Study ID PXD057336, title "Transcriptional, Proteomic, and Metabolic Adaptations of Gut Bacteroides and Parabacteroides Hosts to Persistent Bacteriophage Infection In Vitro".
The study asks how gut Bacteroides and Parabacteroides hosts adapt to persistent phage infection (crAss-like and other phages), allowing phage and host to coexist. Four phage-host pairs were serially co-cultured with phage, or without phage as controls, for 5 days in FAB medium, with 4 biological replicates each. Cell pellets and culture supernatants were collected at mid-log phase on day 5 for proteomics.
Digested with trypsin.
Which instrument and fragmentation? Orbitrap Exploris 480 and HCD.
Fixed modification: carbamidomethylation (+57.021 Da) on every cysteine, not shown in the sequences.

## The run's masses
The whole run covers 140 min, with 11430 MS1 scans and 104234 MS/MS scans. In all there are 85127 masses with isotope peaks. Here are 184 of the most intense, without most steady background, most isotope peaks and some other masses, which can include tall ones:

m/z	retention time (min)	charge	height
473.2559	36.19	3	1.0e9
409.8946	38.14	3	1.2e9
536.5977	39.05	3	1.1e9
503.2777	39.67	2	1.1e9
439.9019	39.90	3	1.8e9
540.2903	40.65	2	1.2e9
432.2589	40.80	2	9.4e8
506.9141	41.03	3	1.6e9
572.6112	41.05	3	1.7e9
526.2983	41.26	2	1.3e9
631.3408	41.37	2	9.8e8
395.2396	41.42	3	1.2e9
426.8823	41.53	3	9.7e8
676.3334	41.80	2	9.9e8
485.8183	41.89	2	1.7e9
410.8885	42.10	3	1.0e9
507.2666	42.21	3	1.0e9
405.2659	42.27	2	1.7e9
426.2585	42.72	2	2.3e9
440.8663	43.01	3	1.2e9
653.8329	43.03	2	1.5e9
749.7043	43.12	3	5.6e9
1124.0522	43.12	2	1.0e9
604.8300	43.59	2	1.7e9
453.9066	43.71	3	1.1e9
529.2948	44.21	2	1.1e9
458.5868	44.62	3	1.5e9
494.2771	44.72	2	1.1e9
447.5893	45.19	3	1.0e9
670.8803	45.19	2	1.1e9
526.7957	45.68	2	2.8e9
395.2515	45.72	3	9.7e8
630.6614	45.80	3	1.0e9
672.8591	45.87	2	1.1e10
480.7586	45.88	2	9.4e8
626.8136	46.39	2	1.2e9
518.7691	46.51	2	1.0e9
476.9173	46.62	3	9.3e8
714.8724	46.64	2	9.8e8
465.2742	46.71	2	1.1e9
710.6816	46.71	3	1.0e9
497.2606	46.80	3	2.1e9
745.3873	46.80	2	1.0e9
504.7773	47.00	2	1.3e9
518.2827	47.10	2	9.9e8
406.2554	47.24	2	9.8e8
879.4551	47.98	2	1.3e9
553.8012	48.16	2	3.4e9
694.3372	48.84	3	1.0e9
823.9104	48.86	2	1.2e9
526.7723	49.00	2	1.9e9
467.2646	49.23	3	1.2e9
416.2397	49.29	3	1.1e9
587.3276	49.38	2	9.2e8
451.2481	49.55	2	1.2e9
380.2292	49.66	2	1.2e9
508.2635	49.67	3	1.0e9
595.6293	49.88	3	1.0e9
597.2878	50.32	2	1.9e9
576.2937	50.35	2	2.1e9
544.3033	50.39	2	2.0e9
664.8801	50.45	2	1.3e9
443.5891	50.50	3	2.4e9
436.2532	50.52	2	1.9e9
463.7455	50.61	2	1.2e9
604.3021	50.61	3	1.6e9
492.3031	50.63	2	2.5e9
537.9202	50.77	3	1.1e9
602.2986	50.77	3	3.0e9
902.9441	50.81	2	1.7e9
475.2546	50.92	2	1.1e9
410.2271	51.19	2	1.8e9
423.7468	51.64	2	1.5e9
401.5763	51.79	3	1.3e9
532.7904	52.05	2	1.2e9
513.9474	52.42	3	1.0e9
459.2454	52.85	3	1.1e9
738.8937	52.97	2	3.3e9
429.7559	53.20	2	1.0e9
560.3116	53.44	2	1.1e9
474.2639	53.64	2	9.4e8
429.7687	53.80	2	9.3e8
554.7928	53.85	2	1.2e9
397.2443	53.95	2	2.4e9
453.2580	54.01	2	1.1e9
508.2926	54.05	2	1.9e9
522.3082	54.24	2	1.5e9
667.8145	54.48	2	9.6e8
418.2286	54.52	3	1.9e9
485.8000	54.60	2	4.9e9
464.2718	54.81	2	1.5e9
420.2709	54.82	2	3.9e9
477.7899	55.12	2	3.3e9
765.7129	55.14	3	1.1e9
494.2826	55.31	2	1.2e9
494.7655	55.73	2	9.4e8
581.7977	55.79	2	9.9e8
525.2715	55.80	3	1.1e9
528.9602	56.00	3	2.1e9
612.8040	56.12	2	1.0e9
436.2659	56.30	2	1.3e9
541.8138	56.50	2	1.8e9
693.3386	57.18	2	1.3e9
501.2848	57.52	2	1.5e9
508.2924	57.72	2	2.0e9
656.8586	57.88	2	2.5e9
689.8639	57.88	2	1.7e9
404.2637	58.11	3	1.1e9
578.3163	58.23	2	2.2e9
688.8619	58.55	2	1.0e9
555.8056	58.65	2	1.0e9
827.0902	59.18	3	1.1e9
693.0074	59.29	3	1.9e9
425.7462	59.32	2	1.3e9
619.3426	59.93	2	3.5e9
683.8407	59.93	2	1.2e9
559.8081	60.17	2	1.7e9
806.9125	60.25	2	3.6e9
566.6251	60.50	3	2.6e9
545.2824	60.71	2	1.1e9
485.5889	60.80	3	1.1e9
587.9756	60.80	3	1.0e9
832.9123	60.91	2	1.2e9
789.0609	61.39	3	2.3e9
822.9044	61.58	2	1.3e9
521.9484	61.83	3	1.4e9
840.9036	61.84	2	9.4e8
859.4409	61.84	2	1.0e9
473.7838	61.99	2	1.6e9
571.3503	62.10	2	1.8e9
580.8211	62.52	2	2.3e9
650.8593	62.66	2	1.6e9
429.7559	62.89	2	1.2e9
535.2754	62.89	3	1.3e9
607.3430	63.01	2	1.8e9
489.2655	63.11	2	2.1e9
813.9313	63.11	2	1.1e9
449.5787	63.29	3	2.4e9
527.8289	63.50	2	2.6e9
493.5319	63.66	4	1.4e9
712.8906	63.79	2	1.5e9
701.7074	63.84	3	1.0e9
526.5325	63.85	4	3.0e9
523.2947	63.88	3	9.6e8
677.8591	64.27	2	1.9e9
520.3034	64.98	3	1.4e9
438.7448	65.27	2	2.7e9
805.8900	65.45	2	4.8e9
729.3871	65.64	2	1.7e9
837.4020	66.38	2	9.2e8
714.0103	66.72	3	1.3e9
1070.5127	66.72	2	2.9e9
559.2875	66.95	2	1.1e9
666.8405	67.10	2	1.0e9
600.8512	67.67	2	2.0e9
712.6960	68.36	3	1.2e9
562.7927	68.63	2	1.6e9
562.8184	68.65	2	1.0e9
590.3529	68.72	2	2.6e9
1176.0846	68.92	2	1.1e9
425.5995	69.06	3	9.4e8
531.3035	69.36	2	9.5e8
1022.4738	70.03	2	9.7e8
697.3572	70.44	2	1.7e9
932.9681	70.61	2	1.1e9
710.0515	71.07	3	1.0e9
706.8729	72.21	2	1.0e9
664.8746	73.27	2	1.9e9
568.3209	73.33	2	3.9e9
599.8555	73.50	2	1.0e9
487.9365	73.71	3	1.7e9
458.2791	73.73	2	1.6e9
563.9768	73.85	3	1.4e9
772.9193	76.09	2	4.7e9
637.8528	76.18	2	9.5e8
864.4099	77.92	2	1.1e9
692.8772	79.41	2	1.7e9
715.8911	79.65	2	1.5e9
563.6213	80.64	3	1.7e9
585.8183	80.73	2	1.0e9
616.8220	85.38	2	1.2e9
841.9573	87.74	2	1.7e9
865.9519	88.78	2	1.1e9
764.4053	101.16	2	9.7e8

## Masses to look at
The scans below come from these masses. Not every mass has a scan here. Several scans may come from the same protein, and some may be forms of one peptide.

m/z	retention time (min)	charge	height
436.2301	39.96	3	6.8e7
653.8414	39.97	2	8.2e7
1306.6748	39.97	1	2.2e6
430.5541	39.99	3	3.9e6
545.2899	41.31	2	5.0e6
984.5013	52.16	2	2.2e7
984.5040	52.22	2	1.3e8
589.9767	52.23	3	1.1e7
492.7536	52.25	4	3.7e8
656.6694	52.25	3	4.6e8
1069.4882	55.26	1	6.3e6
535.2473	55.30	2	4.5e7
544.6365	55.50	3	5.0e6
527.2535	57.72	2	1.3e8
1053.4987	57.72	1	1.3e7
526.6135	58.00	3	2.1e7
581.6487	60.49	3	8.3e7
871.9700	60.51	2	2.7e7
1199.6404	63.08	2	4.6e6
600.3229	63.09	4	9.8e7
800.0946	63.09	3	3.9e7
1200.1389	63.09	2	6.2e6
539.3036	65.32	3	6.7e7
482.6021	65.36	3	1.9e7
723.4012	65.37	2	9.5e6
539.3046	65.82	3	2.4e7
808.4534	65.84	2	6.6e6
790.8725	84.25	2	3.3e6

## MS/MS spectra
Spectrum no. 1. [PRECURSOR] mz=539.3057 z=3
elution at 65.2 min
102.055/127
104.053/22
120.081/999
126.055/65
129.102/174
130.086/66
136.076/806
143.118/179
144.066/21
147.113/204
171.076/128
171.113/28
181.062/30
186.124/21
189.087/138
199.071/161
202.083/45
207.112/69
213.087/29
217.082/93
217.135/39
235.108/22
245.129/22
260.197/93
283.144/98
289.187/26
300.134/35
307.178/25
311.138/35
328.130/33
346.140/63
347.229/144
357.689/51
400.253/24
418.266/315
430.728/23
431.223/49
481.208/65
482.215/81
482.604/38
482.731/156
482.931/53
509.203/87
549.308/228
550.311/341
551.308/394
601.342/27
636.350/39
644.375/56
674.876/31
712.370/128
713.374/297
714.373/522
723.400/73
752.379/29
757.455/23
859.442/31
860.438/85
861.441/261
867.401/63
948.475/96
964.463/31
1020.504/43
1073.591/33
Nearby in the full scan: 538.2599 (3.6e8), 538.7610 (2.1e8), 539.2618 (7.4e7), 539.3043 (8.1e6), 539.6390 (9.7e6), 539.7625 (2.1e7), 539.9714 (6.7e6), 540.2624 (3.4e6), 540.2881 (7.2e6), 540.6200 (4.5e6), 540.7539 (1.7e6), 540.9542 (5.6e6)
Candidate: GIPFKGQMLNQIAAK
How sure: 0.99
Alternatives: none found
Annotation:
ion	m/z
y1	147.113
y3	289.187
y6	644.375
y7	757.455
y10	1073.591
y11(2+)	601.342
y12(2+)	674.876
y13(2+)	723.400
y13(3+)	482.604
b2	171.113
b8	859.442
y1-H2O	129.102
y1-NH3	130.086
a2	143.118
imm. M	104.053
imm. F	120.081
Probably co-isolated: ESFYMASLK, charge 2, m/z 538.26; its peaks: b2 217.082, y2 260.197, y3 347.229, y4 418.266, y5 549.308, y6 712.370

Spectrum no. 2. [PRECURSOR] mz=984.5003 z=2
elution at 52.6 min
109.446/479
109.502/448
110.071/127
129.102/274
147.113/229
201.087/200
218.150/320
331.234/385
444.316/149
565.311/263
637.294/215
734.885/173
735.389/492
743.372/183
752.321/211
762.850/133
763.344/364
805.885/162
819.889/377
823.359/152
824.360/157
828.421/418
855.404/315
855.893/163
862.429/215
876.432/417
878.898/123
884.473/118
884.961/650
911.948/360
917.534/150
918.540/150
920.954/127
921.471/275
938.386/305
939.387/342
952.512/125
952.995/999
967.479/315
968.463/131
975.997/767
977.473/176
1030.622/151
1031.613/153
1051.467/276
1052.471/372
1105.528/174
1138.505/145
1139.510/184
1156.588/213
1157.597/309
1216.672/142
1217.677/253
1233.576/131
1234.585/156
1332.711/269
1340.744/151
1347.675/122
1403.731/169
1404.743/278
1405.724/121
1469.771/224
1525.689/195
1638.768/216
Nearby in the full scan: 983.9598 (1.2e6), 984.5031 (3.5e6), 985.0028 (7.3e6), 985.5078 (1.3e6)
Candidate: AEIGEHDADISKEEILAK
How sure: 0.99
Alternatives: none found
Annotation:
ion	m/z
y1	147.113
y2	218.150
y3	331.234
y4	444.316
y8	917.534
y9	1030.622
y11	1216.672
y13(2+)	734.885
b2	201.087
b6	637.294
b7	752.321
b8	823.359
b9	938.386
b10	1051.467
b11	1138.505
b14(2+)	762.850
y1-H2O	129.102
precursor-NH3(2+)	975.997
imm. H	110.071
b8 iso1	824.360
y8 iso1	918.540
b9 iso1	939.387
b11 iso1	1139.510

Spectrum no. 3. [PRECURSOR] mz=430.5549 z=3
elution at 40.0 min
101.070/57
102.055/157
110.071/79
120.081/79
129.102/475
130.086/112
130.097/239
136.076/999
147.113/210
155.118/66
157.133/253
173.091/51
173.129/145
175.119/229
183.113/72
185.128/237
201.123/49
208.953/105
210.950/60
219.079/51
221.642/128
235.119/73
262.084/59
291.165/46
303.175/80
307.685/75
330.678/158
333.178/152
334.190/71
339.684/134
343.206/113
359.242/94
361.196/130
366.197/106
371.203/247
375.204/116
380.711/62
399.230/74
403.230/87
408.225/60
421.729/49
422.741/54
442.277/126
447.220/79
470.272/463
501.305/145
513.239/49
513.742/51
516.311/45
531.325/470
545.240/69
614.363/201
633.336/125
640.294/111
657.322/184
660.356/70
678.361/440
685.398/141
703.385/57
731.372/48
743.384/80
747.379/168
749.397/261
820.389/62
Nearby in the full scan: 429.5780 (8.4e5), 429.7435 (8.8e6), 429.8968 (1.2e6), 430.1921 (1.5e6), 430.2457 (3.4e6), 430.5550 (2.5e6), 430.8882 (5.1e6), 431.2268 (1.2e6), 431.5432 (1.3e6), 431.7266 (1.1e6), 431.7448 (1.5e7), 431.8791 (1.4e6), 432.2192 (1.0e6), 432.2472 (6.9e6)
Candidate: VRDVYNIN(-nh3)GEK
How sure: 0.35
Alternatives: VRDVYN(-nh3)INGEK 0.25
The fragments leave the site open.
Annotation under the best match:
ion	m/z
y1	147.113
y3	333.178
y6	657.322
y7	820.389
b3	371.203
b4	470.272
b5	633.336
b6	747.379
y1-H2O	129.102
y1-NH3	130.086
y6-NH3	640.294
b2-NH3(2+)	120.081
b7-H2O(2+)	421.729
a3	343.206
a4	442.277
imm. E	102.055
imm. Y	136.076

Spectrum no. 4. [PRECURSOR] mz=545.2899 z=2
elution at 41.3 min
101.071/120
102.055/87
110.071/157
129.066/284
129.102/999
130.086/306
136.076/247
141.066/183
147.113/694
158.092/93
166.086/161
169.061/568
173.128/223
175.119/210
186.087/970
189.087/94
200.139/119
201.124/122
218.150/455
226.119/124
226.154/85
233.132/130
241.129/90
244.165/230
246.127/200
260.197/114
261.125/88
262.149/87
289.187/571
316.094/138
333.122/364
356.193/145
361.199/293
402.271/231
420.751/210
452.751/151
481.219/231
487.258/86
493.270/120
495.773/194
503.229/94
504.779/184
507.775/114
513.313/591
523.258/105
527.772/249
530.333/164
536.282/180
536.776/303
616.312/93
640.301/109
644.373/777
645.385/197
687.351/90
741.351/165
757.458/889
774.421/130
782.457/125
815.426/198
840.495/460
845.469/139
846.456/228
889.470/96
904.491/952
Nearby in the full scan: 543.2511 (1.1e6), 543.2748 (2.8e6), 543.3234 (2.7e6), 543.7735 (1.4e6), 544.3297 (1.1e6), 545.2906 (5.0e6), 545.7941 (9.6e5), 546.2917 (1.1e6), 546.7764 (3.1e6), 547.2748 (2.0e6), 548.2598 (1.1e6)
Compared with scan 1, the neutral mass is about 526.33 Da lighter. The peaks in common include scan 1's y1, y3, y6 and y7.
Candidate: GQM(ox)LNQIAAK
How sure: 0.99
Alternatives: none found
Annotation:
ion	m/z
y1	147.113
y2	218.150
y3	289.187
y4	402.271
y5	530.333
y6	644.373
y7	757.458
y8	904.491
y8(2+)	452.751
b2	186.087
b3	333.122
y1-H2O	129.102
y1-NH3	130.086
y2-H2O	200.139
y2-NH3	201.124
y8-CH4SO	840.495
y8-CH4SO(2+)	420.751
b2-NH3	169.061
b3-NH3	316.094
a2	158.092
precursor-H2O(2+)	536.282
precursor-NH3(2+)	536.776
internal-M(ox)L-CO	233.132
internal-M(ox)L	261.125
internal-LNQ	356.193
internal-QM(ox)LN	503.229
imm. Q	101.071

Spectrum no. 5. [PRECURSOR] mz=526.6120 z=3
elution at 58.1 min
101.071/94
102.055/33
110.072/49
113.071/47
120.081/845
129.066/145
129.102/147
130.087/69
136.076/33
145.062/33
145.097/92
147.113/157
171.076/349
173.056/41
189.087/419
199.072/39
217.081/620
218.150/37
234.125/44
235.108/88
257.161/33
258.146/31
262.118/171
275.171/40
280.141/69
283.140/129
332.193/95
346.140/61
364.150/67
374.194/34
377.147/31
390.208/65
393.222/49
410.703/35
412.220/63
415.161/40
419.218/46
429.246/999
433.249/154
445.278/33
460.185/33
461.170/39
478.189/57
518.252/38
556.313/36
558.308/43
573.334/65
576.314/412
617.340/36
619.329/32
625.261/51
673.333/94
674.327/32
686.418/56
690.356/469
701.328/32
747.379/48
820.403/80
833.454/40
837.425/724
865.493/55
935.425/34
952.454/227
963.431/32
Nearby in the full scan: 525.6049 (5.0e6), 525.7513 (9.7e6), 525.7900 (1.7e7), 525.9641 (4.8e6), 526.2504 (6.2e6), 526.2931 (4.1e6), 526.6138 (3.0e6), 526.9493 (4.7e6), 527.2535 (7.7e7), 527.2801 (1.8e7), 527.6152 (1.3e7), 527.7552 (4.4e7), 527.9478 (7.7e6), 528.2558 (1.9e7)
Candidate: not identified

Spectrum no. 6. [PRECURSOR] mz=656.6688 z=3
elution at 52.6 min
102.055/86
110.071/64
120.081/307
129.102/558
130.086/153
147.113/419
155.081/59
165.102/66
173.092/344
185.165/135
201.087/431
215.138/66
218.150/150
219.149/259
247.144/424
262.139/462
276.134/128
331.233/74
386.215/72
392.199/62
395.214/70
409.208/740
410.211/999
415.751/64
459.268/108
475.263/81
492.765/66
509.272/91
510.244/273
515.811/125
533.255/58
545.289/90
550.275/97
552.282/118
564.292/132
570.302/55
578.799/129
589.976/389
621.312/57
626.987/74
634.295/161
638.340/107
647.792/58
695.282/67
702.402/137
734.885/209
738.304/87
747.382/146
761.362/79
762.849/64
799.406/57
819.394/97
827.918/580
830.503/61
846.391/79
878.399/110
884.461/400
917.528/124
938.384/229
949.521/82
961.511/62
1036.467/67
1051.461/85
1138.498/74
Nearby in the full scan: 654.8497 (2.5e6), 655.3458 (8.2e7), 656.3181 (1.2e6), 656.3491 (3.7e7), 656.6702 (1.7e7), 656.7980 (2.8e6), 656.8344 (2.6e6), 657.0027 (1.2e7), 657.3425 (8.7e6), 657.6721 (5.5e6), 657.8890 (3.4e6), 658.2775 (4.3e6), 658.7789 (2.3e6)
The same neutral mass as scan 2, at another charge and at about the same time. The peaks in common include scan 2's b10, b11, b14(2+), y1, y2, y3, y8 and y13(2+).
Candidate: AEIGEHDADISKEEILAK
How sure: 0.99
Alternatives: none found
Annotation:
ion	m/z
y1	147.113
y2	218.150
y3	331.233
y6	702.402
y7	830.503
y7(2+)	415.751
y8	917.528
y8(2+)	459.268
y9(2+)	515.811
y13(2+)	734.885
y14(2+)	799.406
y15(2+)	827.918
y15(3+)	552.282
y16(2+)	884.461
y16(3+)	589.976
b2	201.087
b9	938.384
b10	1051.461
b11	1138.498
b14(2+)	762.849
y1-H2O	129.102
y1-NH3	130.086
a2	173.092
imm. E	102.055
imm. H	110.071
Probably co-isolated: LKDAHPGSTVTILTM(ox)GPGR, charge 3, m/z 656.35; its peaks: y4 386.215, y6 634.295, y7 747.382, y9 961.511

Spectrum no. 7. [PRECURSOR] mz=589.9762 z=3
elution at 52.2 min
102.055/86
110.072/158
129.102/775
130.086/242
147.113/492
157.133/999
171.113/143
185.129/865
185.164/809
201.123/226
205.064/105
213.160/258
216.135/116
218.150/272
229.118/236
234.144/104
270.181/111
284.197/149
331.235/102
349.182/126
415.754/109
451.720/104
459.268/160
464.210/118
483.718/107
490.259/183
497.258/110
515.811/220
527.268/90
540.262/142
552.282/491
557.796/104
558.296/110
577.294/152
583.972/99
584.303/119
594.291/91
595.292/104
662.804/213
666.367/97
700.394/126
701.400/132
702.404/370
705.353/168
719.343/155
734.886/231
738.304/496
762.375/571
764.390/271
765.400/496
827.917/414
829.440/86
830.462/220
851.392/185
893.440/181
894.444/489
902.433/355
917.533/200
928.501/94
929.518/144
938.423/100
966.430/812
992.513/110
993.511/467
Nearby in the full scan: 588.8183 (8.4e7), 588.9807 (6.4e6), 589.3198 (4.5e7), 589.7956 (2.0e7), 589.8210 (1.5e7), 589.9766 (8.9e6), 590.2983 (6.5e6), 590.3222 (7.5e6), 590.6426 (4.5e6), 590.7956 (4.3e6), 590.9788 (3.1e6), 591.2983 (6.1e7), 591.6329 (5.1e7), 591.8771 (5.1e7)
Compared with scan 6, the neutral mass is about 200.08 Da lighter. The two peak together, so the shorter may have broken off the longer in the ion source. The peaks in common include scan 6's y6, y7(2+), y8, y8(2+), y9(2+), y13(2+), y15(2+) and y15(3+). Moved by the same mass, divided by the ion's charge: that scan's b9 to 738.304 (b7 here), b10 to 851.392 (b8 here), b11 to 938.423 (b9 here), b14(2+) to 662.804 (b12(2+) here).
Candidate: IGEHDADISKEEILAK
How sure: 0.99
Alternatives: none found
Annotation:
ion	m/z
y1	147.113
y2	218.150
y3	331.235
y6	702.404
y7(2+)	415.754
y8	917.533
y8(2+)	459.268
y9(2+)	515.811
y13(2+)	734.886
y13(3+)	490.259
y15(2+)	827.917
y15(3+)	552.282
b2	171.113
b7	738.304
b8	851.392
b9	938.423
b12(2+)	662.804
b13(2+)	719.343
y1-H2O	129.102
y1-NH3	130.086
y2-NH3	201.123
precursor-H2O(3+)	583.972
precursor-NH3(3+)	584.303
imm. E	102.055
imm. H	110.072

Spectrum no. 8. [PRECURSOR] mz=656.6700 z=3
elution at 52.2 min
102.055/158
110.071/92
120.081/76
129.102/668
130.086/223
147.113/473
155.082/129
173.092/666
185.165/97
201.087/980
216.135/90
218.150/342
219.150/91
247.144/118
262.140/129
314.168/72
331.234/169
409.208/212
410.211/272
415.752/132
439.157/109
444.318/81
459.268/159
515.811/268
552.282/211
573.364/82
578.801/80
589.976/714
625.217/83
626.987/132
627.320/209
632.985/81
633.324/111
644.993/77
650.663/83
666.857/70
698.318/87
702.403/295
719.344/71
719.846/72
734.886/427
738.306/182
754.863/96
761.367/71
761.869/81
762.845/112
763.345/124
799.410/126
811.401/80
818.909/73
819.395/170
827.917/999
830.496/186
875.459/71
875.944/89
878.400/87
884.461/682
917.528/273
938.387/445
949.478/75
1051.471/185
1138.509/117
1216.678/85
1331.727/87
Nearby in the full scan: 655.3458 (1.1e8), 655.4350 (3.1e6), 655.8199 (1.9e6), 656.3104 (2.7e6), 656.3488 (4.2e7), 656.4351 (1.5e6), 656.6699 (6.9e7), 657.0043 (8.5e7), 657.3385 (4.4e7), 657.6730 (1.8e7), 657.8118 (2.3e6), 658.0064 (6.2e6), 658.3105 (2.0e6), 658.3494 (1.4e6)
Same neutral mass as scan 2, in a different charge state and at about the same time. The peaks in common include that scan's b14(2+), y1, y2, y3, y4, y8, y11 and y13(2+).
Candidate: AEIGEHDADISKEEILAK
How sure: 0.99
Alternatives: none found
Annotation:
ion	m/z
y1	147.113
y2	218.150
y3	331.234
y4	444.318
y5	573.364
y6	702.403
y7	830.496
y7(2+)	415.752
y8	917.528
y8(2+)	459.268
y9(2+)	515.811
y11	1216.678
y13(2+)	734.886
y14(2+)	799.410
y15(2+)	827.917
y15(3+)	552.282
y16(2+)	884.461
y16(3+)	589.976
b2	201.087
b3	314.168
b9	938.387
b10	1051.471
b11	1138.509
b13(2+)	698.318
b14(2+)	762.845
y1-H2O	129.102
y1-NH3	130.086
y15-H2O(2+)	818.909
y16-H2O(2+)	875.459
a2	173.092
precursor-H2O(3+)	650.663
internal-SK	216.135
internal-GEHD	439.157
imm. E	102.055
imm. H	110.071
b14(2+) iso1	763.345

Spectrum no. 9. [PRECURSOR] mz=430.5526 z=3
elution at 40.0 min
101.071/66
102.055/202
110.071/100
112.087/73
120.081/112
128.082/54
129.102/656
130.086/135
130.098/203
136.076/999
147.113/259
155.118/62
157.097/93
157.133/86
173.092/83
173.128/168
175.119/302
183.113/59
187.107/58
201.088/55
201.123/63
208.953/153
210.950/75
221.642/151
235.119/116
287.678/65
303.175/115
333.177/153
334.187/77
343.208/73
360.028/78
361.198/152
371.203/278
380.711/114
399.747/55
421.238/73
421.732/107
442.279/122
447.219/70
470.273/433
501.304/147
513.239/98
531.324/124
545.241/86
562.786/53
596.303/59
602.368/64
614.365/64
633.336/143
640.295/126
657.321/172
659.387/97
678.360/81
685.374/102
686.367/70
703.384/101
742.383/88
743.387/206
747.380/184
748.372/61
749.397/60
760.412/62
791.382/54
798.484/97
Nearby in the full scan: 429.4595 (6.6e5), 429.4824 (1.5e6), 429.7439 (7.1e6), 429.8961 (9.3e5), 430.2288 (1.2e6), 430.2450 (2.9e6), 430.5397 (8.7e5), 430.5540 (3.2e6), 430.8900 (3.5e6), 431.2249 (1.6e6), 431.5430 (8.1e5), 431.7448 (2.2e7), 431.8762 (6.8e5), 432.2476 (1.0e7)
Candidate: VRDVYNIN(-nh3)GEK
How sure: 0.35
Alternatives: VRDVYN(-nh3)INGEK 0.25
The fragments leave the site open.
Annotation under the best match:
ion	m/z
y1	147.113
y3	333.177
y6	657.321
b3	371.203
b4	470.273
b5	633.336
b6	747.380
y1-H2O	129.102
y1-NH3	130.086
y6-NH3	640.295
b2-NH3(2+)	120.081
b7-H2O(2+)	421.732
a3	343.208
a4	442.279
imm. E	102.055
imm. R-NH3	112.087
imm. Y	136.076

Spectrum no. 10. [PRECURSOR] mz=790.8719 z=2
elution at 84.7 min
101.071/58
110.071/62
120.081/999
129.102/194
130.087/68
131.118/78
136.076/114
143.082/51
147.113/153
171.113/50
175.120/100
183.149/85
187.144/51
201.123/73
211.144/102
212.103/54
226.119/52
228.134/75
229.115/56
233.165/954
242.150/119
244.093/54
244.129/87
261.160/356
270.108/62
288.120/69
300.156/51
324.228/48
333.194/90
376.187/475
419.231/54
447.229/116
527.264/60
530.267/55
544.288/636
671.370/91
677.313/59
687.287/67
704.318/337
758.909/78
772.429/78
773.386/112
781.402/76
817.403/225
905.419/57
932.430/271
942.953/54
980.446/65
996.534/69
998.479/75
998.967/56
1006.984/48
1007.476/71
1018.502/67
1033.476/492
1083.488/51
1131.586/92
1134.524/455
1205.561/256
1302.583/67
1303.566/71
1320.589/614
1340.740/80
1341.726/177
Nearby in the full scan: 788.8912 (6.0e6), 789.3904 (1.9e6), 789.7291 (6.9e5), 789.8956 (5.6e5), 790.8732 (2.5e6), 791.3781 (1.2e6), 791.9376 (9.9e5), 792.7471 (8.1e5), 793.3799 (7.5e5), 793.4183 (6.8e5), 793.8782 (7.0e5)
Candidate: FLDATTDICPNWK
How sure: 0.99
Alternatives: none found
Annotation:
ion	m/z
y1	147.113
y2	333.194
y4	544.288
y5	704.318
y6	817.403
y7	932.430
y8	1033.476
y10	1205.561
y11	1320.589
b2	261.160
b3	376.187
b4	447.229
y1-H2O	129.102
y1-NH3	130.087
y4-NH3	527.264
y5-NH3	687.287
y11-H2O	1302.583
y11-NH3	1303.566
a2	233.165
a4	419.231
internal-PN	212.103
internal-DAT-H2O	270.108
internal-DAT	288.120
internal-LDA	300.156
imm. F	120.081

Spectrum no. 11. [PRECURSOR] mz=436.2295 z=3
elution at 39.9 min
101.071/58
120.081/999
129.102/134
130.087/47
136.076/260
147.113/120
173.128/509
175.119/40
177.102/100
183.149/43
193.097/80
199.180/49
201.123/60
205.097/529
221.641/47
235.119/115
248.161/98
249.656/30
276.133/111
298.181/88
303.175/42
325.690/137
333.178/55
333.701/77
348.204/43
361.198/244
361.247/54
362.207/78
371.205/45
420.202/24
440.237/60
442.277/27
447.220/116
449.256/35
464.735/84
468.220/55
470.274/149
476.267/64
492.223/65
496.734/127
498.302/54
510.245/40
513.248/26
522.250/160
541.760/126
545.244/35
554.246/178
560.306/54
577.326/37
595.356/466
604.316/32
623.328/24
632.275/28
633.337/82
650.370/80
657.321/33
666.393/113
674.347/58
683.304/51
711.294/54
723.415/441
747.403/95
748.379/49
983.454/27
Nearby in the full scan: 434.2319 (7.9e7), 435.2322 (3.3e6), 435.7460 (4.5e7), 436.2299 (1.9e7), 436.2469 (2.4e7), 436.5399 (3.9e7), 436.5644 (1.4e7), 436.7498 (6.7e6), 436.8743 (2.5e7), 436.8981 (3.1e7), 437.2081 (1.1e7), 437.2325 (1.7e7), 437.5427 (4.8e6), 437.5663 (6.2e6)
Candidate: VRDVYNINGEK
How sure: 0.99
Alternatives: none found
Annotation:
ion	m/z
y1	147.113
y3	333.178
y4	447.220
y5	560.306
y6	674.347
b3	371.205
b4	470.274
b5	633.337
y1-H2O	129.102
y1-NH3	130.087
y6-NH3	657.321
b2-NH3(2+)	120.081
b3-H2O(2+)	177.102
a4	442.277
imm. Y	136.076
Probably co-isolated: FGAPHITK, charge 2, m/z 435.75; its peaks: b2 205.097, y2 248.161, b3 276.133, y3 361.247, y4 498.302, b5 510.245, y5 595.356, b6 623.328, y6 666.393, y7 723.415

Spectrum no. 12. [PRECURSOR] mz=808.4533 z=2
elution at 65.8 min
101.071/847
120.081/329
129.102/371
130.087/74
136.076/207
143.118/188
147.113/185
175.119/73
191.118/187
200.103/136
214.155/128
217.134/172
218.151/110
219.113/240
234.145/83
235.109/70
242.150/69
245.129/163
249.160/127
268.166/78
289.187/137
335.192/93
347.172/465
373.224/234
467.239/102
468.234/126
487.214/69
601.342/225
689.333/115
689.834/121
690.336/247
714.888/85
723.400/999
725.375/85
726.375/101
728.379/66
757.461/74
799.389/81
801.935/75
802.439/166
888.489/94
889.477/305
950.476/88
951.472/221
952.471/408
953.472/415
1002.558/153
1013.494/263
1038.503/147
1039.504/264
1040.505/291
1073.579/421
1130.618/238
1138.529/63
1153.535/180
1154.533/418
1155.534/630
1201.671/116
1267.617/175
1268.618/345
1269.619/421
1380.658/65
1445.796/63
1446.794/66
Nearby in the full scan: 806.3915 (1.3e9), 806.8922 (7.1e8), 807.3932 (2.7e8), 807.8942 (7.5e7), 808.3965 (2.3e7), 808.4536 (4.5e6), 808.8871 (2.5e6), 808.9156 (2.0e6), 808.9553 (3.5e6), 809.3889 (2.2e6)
The same neutral mass as scan 1, at another charge. Recurring here: scan 1's y1, y3, y7, y10, y11(2+) and y13(2+).
Candidate: GIPFKGQMLNQIAAK
How sure: 0.99
Alternatives: none found
Annotation:
ion	m/z
y1	147.113
y2	218.151
y3	289.187
y7	757.461
y10	1073.579
y11	1201.671
y11(2+)	601.342
y13	1445.796
y13(2+)	723.400
b3	268.166
y1-H2O	129.102
y1-NH3	130.087
y13-NH3(2+)	714.888
a2	143.118
internal-PFK	373.224
imm. Q	101.071
imm. F	120.081
y13 iso1	1446.794

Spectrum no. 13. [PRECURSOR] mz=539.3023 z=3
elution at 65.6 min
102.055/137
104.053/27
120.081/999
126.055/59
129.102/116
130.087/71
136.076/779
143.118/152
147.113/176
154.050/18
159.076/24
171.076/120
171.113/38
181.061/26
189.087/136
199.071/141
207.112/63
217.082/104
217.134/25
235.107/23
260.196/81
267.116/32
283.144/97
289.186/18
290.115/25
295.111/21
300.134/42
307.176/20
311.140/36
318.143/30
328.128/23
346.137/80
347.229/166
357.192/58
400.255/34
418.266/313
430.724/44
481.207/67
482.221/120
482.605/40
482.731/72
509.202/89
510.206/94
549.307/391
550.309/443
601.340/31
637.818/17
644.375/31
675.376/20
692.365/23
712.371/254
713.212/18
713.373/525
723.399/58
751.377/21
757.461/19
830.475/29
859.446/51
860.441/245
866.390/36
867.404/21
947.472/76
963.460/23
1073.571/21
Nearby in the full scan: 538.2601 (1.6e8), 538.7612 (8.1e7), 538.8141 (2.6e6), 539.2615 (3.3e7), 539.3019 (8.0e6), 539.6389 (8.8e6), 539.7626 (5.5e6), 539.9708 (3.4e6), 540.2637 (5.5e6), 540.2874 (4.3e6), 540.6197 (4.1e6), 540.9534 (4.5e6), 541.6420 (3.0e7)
Same neutral mass as scan 12, in a different charge state and at about the same time. Recurring here: that scan's y1, y3, y7, y10, y11(2+) and y13(2+).
Candidate: GIPFKGQMLNQIAAK
How sure: 0.99
Alternatives: none found
Annotation:
ion	m/z
y1	147.113
y3	289.186
y6	644.375
y7	757.461
y10	1073.571
y11(2+)	601.340
y13(2+)	723.399
y13(3+)	482.605
b2	171.113
b8	859.446
y1-H2O	129.102
y1-NH3	130.087
a2	143.118
imm. M	104.053
imm. F	120.081
Probably co-isolated: ESFYMASLK, charge 2, m/z 538.26; its peaks: b2 217.082, y2 260.196, y3 347.229, y4 418.266, y5 549.307, y6 712.371

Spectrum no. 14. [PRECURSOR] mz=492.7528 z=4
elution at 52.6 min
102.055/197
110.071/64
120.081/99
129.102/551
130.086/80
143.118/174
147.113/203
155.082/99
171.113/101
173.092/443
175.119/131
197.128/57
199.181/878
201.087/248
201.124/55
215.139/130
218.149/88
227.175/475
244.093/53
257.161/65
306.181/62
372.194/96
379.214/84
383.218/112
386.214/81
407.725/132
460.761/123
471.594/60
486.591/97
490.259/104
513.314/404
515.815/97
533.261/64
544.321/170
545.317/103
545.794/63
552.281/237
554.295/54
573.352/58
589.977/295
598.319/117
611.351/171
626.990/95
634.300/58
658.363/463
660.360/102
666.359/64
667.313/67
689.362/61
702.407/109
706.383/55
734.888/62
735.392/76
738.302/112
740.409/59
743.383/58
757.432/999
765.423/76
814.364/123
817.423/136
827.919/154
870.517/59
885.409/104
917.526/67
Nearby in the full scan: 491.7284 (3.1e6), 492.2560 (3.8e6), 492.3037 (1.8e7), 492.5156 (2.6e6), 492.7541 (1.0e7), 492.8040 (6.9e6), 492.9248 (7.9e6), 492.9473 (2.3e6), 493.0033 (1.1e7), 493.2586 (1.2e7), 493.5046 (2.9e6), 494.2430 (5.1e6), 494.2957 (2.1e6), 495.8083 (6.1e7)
The same neutral mass as scan 6, in a different charge state and at about the same time. Shared peaks include scan 6's y2, y6, y8, y9(2+), y13(2+), y15(2+), y15(3+) and y16(3+).
Candidate: AEIGEHDADISKEEILAK
How sure: 0.99
Alternatives: none found
Annotation:
ion	m/z
y1	147.113
y2	218.149
y5	573.352
y6	702.407
y8	917.526
y9(2+)	515.815
y12(2+)	666.359
y13(2+)	734.888
y13(3+)	490.259
y15(2+)	827.919
y15(3+)	552.281
y16(3+)	589.977
b2	201.087
y1-H2O	129.102
y1-NH3	130.086
y2-NH3	201.124
a2	173.092
imm. E	102.055
imm. H	110.071
y13(2+) iso1	735.392
Probably co-isolated: LIVNGQAIR, charge 2, m/z 492.30; its peaks: y1 175.119, b2 227.175, y5 544.321, y6 658.363, y7 757.432, y8 870.517

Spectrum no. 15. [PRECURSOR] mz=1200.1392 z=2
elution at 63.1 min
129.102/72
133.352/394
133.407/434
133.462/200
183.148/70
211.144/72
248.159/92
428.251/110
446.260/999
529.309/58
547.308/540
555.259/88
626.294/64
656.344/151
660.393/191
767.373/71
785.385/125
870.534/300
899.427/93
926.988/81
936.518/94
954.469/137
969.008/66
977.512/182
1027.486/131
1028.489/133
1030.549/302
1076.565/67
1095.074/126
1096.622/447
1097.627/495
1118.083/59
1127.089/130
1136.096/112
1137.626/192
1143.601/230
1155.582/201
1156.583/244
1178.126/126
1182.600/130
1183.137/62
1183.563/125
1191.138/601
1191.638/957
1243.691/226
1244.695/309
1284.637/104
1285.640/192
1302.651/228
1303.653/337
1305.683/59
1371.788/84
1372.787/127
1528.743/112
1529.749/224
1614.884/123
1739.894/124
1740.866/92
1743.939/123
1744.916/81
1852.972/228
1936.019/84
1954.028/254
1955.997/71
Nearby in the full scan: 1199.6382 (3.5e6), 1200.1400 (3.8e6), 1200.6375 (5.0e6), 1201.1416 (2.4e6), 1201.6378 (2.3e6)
Candidate: LPEGMKENQ(deam)KFPEPIITPTTK
How sure: 0.65
Alternatives: LPEGMKENQKFPEPIITPTTK via the M+1 peak 0.20; LPEGMKEN(deam)QKFPEPIITPTTK 0.05
The extra dalton could be deamidation or an isotope peak.
Annotation under the best match:
ion	m/z
y2	248.159
y4	446.260
y5	547.308
y6	660.393
y8	870.534
y10	1096.622
y11	1243.691
y12	1371.788
y14	1614.884
y15	1743.939
y16(2+)	936.518
y18(2+)	1030.549
y19(2+)	1095.074
y20(2+)	1143.601
b2	211.144
b6	656.344
b7	785.385
b8	899.427
b9	1028.489
b10	1156.583
b11	1303.653
b13	1529.749
b15	1739.894
b16	1852.972
b16(2+)	926.988
b17	1954.028
b17(2+)	977.512
b19(2+)	1076.565
b20(2+)	1127.089
y1-H2O	129.102
y4-H2O	428.251
y5-H2O	529.309
b7-H2O	767.373
b11-H2O	1285.640
b17-H2O	1936.019
b17-NH3(2+)	969.008
b20-H2O(2+)	1118.083
a2	183.148
precursor-H2O(2+)	1191.138
precursor-NH3(2+)	1191.638
y10 iso1	1097.627
y11 iso1	1244.695
y12 iso1	1372.787

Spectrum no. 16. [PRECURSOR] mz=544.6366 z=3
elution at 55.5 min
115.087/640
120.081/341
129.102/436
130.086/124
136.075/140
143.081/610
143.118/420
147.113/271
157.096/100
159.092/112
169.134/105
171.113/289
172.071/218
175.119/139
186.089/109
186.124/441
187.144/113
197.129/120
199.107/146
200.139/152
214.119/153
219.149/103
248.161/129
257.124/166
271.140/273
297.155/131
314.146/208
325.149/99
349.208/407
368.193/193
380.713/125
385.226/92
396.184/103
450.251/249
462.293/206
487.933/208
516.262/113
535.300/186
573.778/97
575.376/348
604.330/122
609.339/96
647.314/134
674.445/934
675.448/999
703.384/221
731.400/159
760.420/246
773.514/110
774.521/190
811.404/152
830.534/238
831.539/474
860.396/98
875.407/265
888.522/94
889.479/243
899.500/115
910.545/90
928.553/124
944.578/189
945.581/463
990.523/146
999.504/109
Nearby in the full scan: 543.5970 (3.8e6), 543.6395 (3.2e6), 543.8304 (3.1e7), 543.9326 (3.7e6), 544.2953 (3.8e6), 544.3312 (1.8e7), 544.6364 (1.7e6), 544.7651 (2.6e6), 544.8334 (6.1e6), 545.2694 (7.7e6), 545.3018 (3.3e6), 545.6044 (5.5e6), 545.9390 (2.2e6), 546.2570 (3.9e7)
Against scan 1, the neutral mass is about 15.99 Da heavier. The peaks in common include scan 1's b2 and y1. Moved by the same mass, divided by the ion's charge: that scan's y11(2+) to 609.339, y13(2+) to 731.400, y13(3+) to 487.933.
Candidate: GIPFKGQM(ox)LNQIAAK
How sure: 0.60
Alternatives: none found
Annotation:
ion	m/z
y1	147.113
y11(2+)	609.339
y13(2+)	731.400
y13(3+)	487.933
b2	171.113
y1-H2O	129.102
y1-NH3	130.086
y2-H2O	200.139
a2	143.118
imm. F	120.081

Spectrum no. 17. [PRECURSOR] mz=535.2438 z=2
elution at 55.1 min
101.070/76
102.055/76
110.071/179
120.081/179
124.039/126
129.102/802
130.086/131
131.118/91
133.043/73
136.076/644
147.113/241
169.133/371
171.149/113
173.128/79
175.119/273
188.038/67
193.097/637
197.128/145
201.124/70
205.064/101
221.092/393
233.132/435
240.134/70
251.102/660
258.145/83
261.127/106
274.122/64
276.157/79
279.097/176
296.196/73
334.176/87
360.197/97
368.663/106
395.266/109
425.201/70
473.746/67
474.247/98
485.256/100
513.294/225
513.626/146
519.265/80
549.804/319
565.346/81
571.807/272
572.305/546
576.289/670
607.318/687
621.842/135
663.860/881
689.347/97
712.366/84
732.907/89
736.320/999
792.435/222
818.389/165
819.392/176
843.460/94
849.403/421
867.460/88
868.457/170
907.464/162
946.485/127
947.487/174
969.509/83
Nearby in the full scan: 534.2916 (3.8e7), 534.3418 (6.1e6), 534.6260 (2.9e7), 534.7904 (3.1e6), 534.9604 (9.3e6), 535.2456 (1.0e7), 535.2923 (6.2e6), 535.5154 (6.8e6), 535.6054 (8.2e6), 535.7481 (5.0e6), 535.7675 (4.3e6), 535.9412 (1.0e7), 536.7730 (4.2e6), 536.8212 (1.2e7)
Candidate: GYLCGSAWR
How sure: 0.90
Alternatives: none found
Annotation:
ion	m/z
y1	175.119
y4	519.265
y5	576.289
y6	736.320
y6(2+)	368.663
y7	849.403
y7(2+)	425.201
b2	221.092
b3	334.176
a2	193.097
imm. C(cam)	133.043
imm. Y	136.076
Probably co-isolated: M(ox)IVVPVKEGENIEK, charge 3, m/z 534.29; its peaks: y1 147.113, b2 261.127, y2 276.157, b3 360.197, y6 689.347, y7 818.389, y8 946.485

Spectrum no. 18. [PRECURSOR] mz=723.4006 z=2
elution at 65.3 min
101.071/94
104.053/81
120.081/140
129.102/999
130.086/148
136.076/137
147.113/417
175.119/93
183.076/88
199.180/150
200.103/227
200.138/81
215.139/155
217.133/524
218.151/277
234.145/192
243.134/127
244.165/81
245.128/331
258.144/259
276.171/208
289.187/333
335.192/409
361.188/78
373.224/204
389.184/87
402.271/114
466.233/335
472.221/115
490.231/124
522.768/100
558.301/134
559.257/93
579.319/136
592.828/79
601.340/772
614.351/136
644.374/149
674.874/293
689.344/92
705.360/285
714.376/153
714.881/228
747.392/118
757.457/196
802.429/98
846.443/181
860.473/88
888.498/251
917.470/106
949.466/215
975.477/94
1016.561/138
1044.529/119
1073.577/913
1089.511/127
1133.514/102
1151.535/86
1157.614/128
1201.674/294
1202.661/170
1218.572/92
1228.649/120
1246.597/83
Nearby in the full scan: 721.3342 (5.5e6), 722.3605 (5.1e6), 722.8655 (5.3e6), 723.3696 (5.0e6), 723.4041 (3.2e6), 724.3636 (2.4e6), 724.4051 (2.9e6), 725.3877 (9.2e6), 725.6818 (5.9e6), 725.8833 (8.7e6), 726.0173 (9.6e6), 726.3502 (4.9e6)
Relative to scan 13, the neutral mass is about 170.10 Da lighter. Shared peaks include that scan's y1, y3, y6, y7, y10 and y11(2+). Moved by the same mass: scan 13's b8 to 689.344 (b6 here).
Candidate: PFKGQMLNQIAAK
How sure: 0.99
Alternatives: none found
Annotation:
ion	m/z
y1	147.113
y2	218.151
y3	289.187
y4	402.271
y6	644.374
y7	757.457
y8	888.498
y9	1016.561
y10	1073.577
y11	1201.674
y11(2+)	601.340
y12(2+)	674.874
b2	245.128
b3	373.224
b5	558.301
b6	689.344
b7	802.429
b9	1044.529
b9(2+)	522.768
b10	1157.614
b11	1228.649
y1-H2O	129.102
y1-NH3	130.086
y2-H2O	200.138
y11-NH3(2+)	592.828
a2	217.133
precursor-NH3(2+)	714.881
internal-FK	276.171
imm. Q	101.071
imm. M	104.053
imm. F	120.081

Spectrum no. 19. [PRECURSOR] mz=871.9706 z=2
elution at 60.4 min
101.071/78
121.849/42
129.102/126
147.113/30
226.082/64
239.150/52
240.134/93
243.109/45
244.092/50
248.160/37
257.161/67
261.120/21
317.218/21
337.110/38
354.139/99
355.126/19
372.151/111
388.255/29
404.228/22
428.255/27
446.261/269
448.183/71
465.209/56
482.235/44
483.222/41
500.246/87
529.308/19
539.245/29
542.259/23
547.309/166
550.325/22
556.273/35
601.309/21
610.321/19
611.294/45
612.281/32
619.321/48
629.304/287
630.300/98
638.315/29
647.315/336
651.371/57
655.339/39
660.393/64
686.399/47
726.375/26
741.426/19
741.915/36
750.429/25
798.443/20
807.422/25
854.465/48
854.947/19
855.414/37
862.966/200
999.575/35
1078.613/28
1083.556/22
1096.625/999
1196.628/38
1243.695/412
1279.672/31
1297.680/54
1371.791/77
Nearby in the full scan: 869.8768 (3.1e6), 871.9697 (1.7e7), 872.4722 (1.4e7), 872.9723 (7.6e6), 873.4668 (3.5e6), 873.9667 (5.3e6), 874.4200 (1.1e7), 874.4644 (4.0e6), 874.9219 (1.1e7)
Candidate: ENQKFPEPIITPTTK
How sure: 0.99
Alternatives: none found
Annotation:
ion	m/z
y1	147.113
y2	248.160
y4	446.261
y5	547.309
y6	660.393
y9	999.575
y10	1096.625
y11	1243.695
y12	1371.791
y12(2+)	686.399
y13(2+)	750.429
b2	244.092
b3	372.151
b4	500.246
b5	647.315
b9	1083.556
b10	1196.628
b11	1297.680
y1-H2O	129.102
y4-H2O	428.255
y10-H2O	1078.613
y13-H2O(2+)	741.426
y13-NH3(2+)	741.915
y14-H2O(2+)	798.443
b2-H2O	226.082
b3-H2O	354.139
b3-NH3	355.126
b4-H2O	482.235
b4-NH3	483.222
b5-H2O	629.304
b11-H2O	1279.672
a5	619.321
precursor-H2O(2+)	862.966
internal-NQ	243.109
internal-QK	257.161
internal-QKF	404.228
internal-PEPII	550.325
internal-PEPIIT	651.371
imm. Q	101.071

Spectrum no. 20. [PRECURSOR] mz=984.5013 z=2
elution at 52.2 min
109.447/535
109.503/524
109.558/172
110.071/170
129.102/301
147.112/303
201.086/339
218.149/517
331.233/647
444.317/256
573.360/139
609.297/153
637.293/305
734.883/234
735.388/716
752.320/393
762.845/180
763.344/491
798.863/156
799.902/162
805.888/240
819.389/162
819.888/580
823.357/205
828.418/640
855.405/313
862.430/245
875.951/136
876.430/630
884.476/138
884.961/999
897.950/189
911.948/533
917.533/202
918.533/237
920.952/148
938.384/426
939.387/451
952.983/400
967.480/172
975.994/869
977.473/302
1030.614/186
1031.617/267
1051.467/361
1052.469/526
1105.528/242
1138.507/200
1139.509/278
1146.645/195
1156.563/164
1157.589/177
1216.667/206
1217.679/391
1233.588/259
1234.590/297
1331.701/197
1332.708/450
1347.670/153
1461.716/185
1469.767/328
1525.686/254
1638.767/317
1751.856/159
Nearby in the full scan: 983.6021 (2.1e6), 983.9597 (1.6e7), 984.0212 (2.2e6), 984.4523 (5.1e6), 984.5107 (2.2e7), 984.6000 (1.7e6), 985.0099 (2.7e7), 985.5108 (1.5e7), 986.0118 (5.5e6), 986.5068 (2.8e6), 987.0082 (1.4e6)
The same neutral mass as scan 8, in a different charge state and at about the same time. The peaks in common include scan 8's y1, y2, y3, y4, y5, y8, y11 and y13(2+).
Candidate: AEIGEHDADISKEEILAK
How sure: 0.99
Alternatives: none found
Annotation:
ion	m/z
y1	147.112
y2	218.149
y3	331.233
y4	444.317
y5	573.360
y8	917.533
y9	1030.614
y11	1216.667
y12	1331.701
y13(2+)	734.883
b2	201.086
b6	637.293
b7	752.320
b8	823.357
b9	938.384
b10	1051.467
b11	1138.507
b14(2+)	762.845
b15(2+)	819.389
y1-H2O	129.102
y16-NH3(2+)	875.951
a6	609.297
imm. H	110.071
b9 iso1	939.387
b11 iso1	1139.509

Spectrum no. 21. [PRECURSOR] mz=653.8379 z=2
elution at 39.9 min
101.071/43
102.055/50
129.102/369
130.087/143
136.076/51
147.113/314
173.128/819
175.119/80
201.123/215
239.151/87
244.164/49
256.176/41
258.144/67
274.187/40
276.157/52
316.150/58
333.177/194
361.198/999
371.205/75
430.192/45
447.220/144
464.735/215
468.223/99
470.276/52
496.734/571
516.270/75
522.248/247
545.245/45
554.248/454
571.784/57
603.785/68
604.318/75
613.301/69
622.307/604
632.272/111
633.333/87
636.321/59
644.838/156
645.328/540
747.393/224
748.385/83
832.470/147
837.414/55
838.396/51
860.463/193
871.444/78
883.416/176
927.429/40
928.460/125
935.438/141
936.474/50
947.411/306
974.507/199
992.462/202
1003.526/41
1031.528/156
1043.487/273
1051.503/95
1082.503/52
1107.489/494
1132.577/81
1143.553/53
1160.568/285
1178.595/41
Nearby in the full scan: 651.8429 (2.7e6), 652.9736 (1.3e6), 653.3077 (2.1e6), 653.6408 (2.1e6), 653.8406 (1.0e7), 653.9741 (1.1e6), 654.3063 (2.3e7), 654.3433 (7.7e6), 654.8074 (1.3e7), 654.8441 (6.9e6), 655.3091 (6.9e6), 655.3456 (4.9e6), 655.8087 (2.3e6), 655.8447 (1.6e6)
The same neutral mass as scan 11, at another charge and at about the same time. Shared peaks include scan 11's b3, b4, b5, y1, y3 and y4.
Candidate: VRDVYNINGEK
How sure: 0.90
Alternatives: none found
Annotation:
ion	m/z
y1	147.113
y2	276.157
y3	333.177
y4	447.220
y7	837.414
y8	936.474
y9	1051.503
y10(2+)	604.318
b2	256.176
b3	371.205
b4	470.276
b5	633.333
b7	860.463
b8	974.507
b9	1031.528
b9(2+)	516.270
b10	1160.568
y1-H2O	129.102
y1-NH3	130.087
y2-H2O	258.144
y3-NH3	316.150
y4-NH3	430.192
b2-NH3	239.151
b10-NH3	1143.553
b10-H2O(2+)	571.784
a7	832.470
a9	1003.526
a10	1132.577
precursor-H2O(2+)	644.838
precursor-NH3(2+)	645.328
imm. E	102.055
imm. Y	136.076

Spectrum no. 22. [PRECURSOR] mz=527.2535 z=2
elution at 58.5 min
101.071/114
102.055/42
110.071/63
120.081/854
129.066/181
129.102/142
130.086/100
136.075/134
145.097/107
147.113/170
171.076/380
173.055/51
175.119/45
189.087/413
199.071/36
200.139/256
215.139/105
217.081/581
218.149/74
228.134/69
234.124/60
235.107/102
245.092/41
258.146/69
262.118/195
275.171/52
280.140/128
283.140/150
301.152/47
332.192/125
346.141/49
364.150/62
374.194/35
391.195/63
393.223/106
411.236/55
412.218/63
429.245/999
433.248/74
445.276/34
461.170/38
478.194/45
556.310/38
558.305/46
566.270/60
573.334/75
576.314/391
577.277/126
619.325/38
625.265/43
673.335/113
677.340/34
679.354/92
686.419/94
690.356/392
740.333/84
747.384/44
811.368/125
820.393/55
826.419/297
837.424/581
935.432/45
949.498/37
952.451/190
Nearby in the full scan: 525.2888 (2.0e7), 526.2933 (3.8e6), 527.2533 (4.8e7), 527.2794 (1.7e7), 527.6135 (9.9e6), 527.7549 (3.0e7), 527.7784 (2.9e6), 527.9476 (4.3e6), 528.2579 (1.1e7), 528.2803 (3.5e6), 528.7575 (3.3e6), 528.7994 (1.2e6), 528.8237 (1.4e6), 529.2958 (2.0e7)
Candidate: TDFNFPGQK
How sure: 0.99
Alternatives: none found
Annotation:
ion	m/z
y1	147.113
y2	275.171
y3	332.192
y4	429.245
y5	576.314
y6	690.356
y7	837.424
y8	952.451
b2	217.081
b3	364.150
b4	478.194
b5	625.265
y1-H2O	129.102
y1-NH3	130.086
y2-NH3	258.146
y4-H2O	411.236
y4-NH3	412.218
y6-NH3	673.335
y7-NH3	820.393
y8-NH3	935.432
b2-H2O	199.071
b3-H2O	346.141
b4-NH3	461.170
a2	189.087
internal-FN-CO	234.124
internal-FN	262.118
internal-PGQ	283.140
imm. Q	101.071
imm. F	120.081
Probably co-isolated: AAHLPEQM(ox)IQNIAK, charge 3, m/z 527.28; its peaks: y2 218.149, b3 280.140, b4 393.223, y4 445.276, y5 573.334, y6 686.419

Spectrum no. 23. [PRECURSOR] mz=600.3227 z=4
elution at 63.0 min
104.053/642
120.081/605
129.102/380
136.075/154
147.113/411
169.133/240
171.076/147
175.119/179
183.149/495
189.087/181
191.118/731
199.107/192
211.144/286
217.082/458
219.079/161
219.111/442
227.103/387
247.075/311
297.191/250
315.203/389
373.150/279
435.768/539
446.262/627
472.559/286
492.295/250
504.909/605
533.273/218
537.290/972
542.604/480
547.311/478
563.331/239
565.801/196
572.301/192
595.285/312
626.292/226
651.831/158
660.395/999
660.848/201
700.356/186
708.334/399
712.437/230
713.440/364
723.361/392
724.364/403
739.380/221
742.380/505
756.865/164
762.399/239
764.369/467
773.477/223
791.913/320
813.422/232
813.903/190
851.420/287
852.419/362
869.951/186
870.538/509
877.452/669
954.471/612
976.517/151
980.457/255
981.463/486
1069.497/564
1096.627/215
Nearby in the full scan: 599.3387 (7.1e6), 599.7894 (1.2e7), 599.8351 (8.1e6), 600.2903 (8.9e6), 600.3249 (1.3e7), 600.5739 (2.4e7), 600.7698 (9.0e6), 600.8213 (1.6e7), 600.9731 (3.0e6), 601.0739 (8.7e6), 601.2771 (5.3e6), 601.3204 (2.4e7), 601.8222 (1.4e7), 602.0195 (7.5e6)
Relative to scan 19, this peptide measures about 655.34 Da heavier. Shared peaks include scan 19's y1, y4, y5, y6 and y10.
Candidate: LPEGMKENQKFPEPIITPTTK
How sure: 0.99
Alternatives: none found
Annotation:
ion	m/z
y1	147.113
y4	446.262
y5	547.311
y6	660.395
y7	773.477
y8	870.538
y8(2+)	435.768
y10	1096.627
y20(3+)	762.399
b2	211.144
b11(2+)	651.831
b12(2+)	700.356
b14(3+)	542.604
b15(2+)	869.951
y1-H2O	129.102
a2	183.149
imm. M	104.053
imm. F	120.081
Probably co-isolated: AFEQCAGFLR, charge 2, m/z 599.79; its peaks: y1 175.119, b2 219.111, y4 492.295, y5 563.331, y6 723.361, y7 851.420, y8 980.457

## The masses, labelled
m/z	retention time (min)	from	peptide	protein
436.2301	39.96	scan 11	VRDVYNINGEK	purC
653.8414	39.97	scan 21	VRDVYNINGEK	purC
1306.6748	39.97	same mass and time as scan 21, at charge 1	VRDVYNINGEK	purC
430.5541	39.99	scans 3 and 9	VRDVYNIN(-nh3)GEK (only a guess)	purC, if the peptide is right
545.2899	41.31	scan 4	GQM(ox)LNQIAAK	purC
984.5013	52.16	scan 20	AEIGEHDADISKEEILAK	purC
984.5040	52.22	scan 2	AEIGEHDADISKEEILAK	purC
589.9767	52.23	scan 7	IGEHDADISKEEILAK	purC
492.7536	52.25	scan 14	AEIGEHDADISKEEILAK	purC
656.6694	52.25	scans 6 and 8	AEIGEHDADISKEEILAK	purC
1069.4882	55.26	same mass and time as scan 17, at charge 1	GYLCGSAWR	purC
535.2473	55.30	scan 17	GYLCGSAWR	purC
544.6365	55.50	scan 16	GIPFKGQM(ox)LNQIAAK (uncertain)	purC, if the peptide is right
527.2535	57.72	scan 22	TDFNFPGQK	purC
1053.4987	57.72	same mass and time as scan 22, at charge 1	TDFNFPGQK	purC
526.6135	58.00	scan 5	not assigned	-
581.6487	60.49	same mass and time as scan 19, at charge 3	ENQKFPEPIITPTTK	purC
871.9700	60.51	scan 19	ENQKFPEPIITPTTK	purC
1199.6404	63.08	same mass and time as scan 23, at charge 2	LPEGMKENQKFPEPIITPTTK	purC
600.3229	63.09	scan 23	LPEGMKENQKFPEPIITPTTK	purC
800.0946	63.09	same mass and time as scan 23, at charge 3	LPEGMKENQKFPEPIITPTTK	purC
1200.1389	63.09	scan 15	LPEGMKENQ(deam)KFPEPIITPTTK (uncertain)	purC
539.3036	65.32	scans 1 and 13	GIPFKGQMLNQIAAK	purC
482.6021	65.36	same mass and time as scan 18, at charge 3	PFKGQMLNQIAAK	purC
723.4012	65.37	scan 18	PFKGQMLNQIAAK	purC
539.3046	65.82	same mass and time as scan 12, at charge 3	GIPFKGQMLNQIAAK	purC
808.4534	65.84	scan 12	GIPFKGQMLNQIAAK	purC
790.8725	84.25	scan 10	FLDATTDICPNWK	purC

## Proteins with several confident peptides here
- Scans 1, 2, 4, 6, 7, 8, 10, 11, 12, 13, 14, 15, 17, 18, 19, 20, 21, 22 and 23: 11 peptides of Phosphoribosylaminoimidazole-succinocarboxamide synthase (purC, A0A139LFQ4, Bacteroides intestinalis). These scans cover residues 22-30, 37-47, 66-93, 118-126 and 140-178 of its 329 residues. Scans 3, 9 and 16 may belong here too.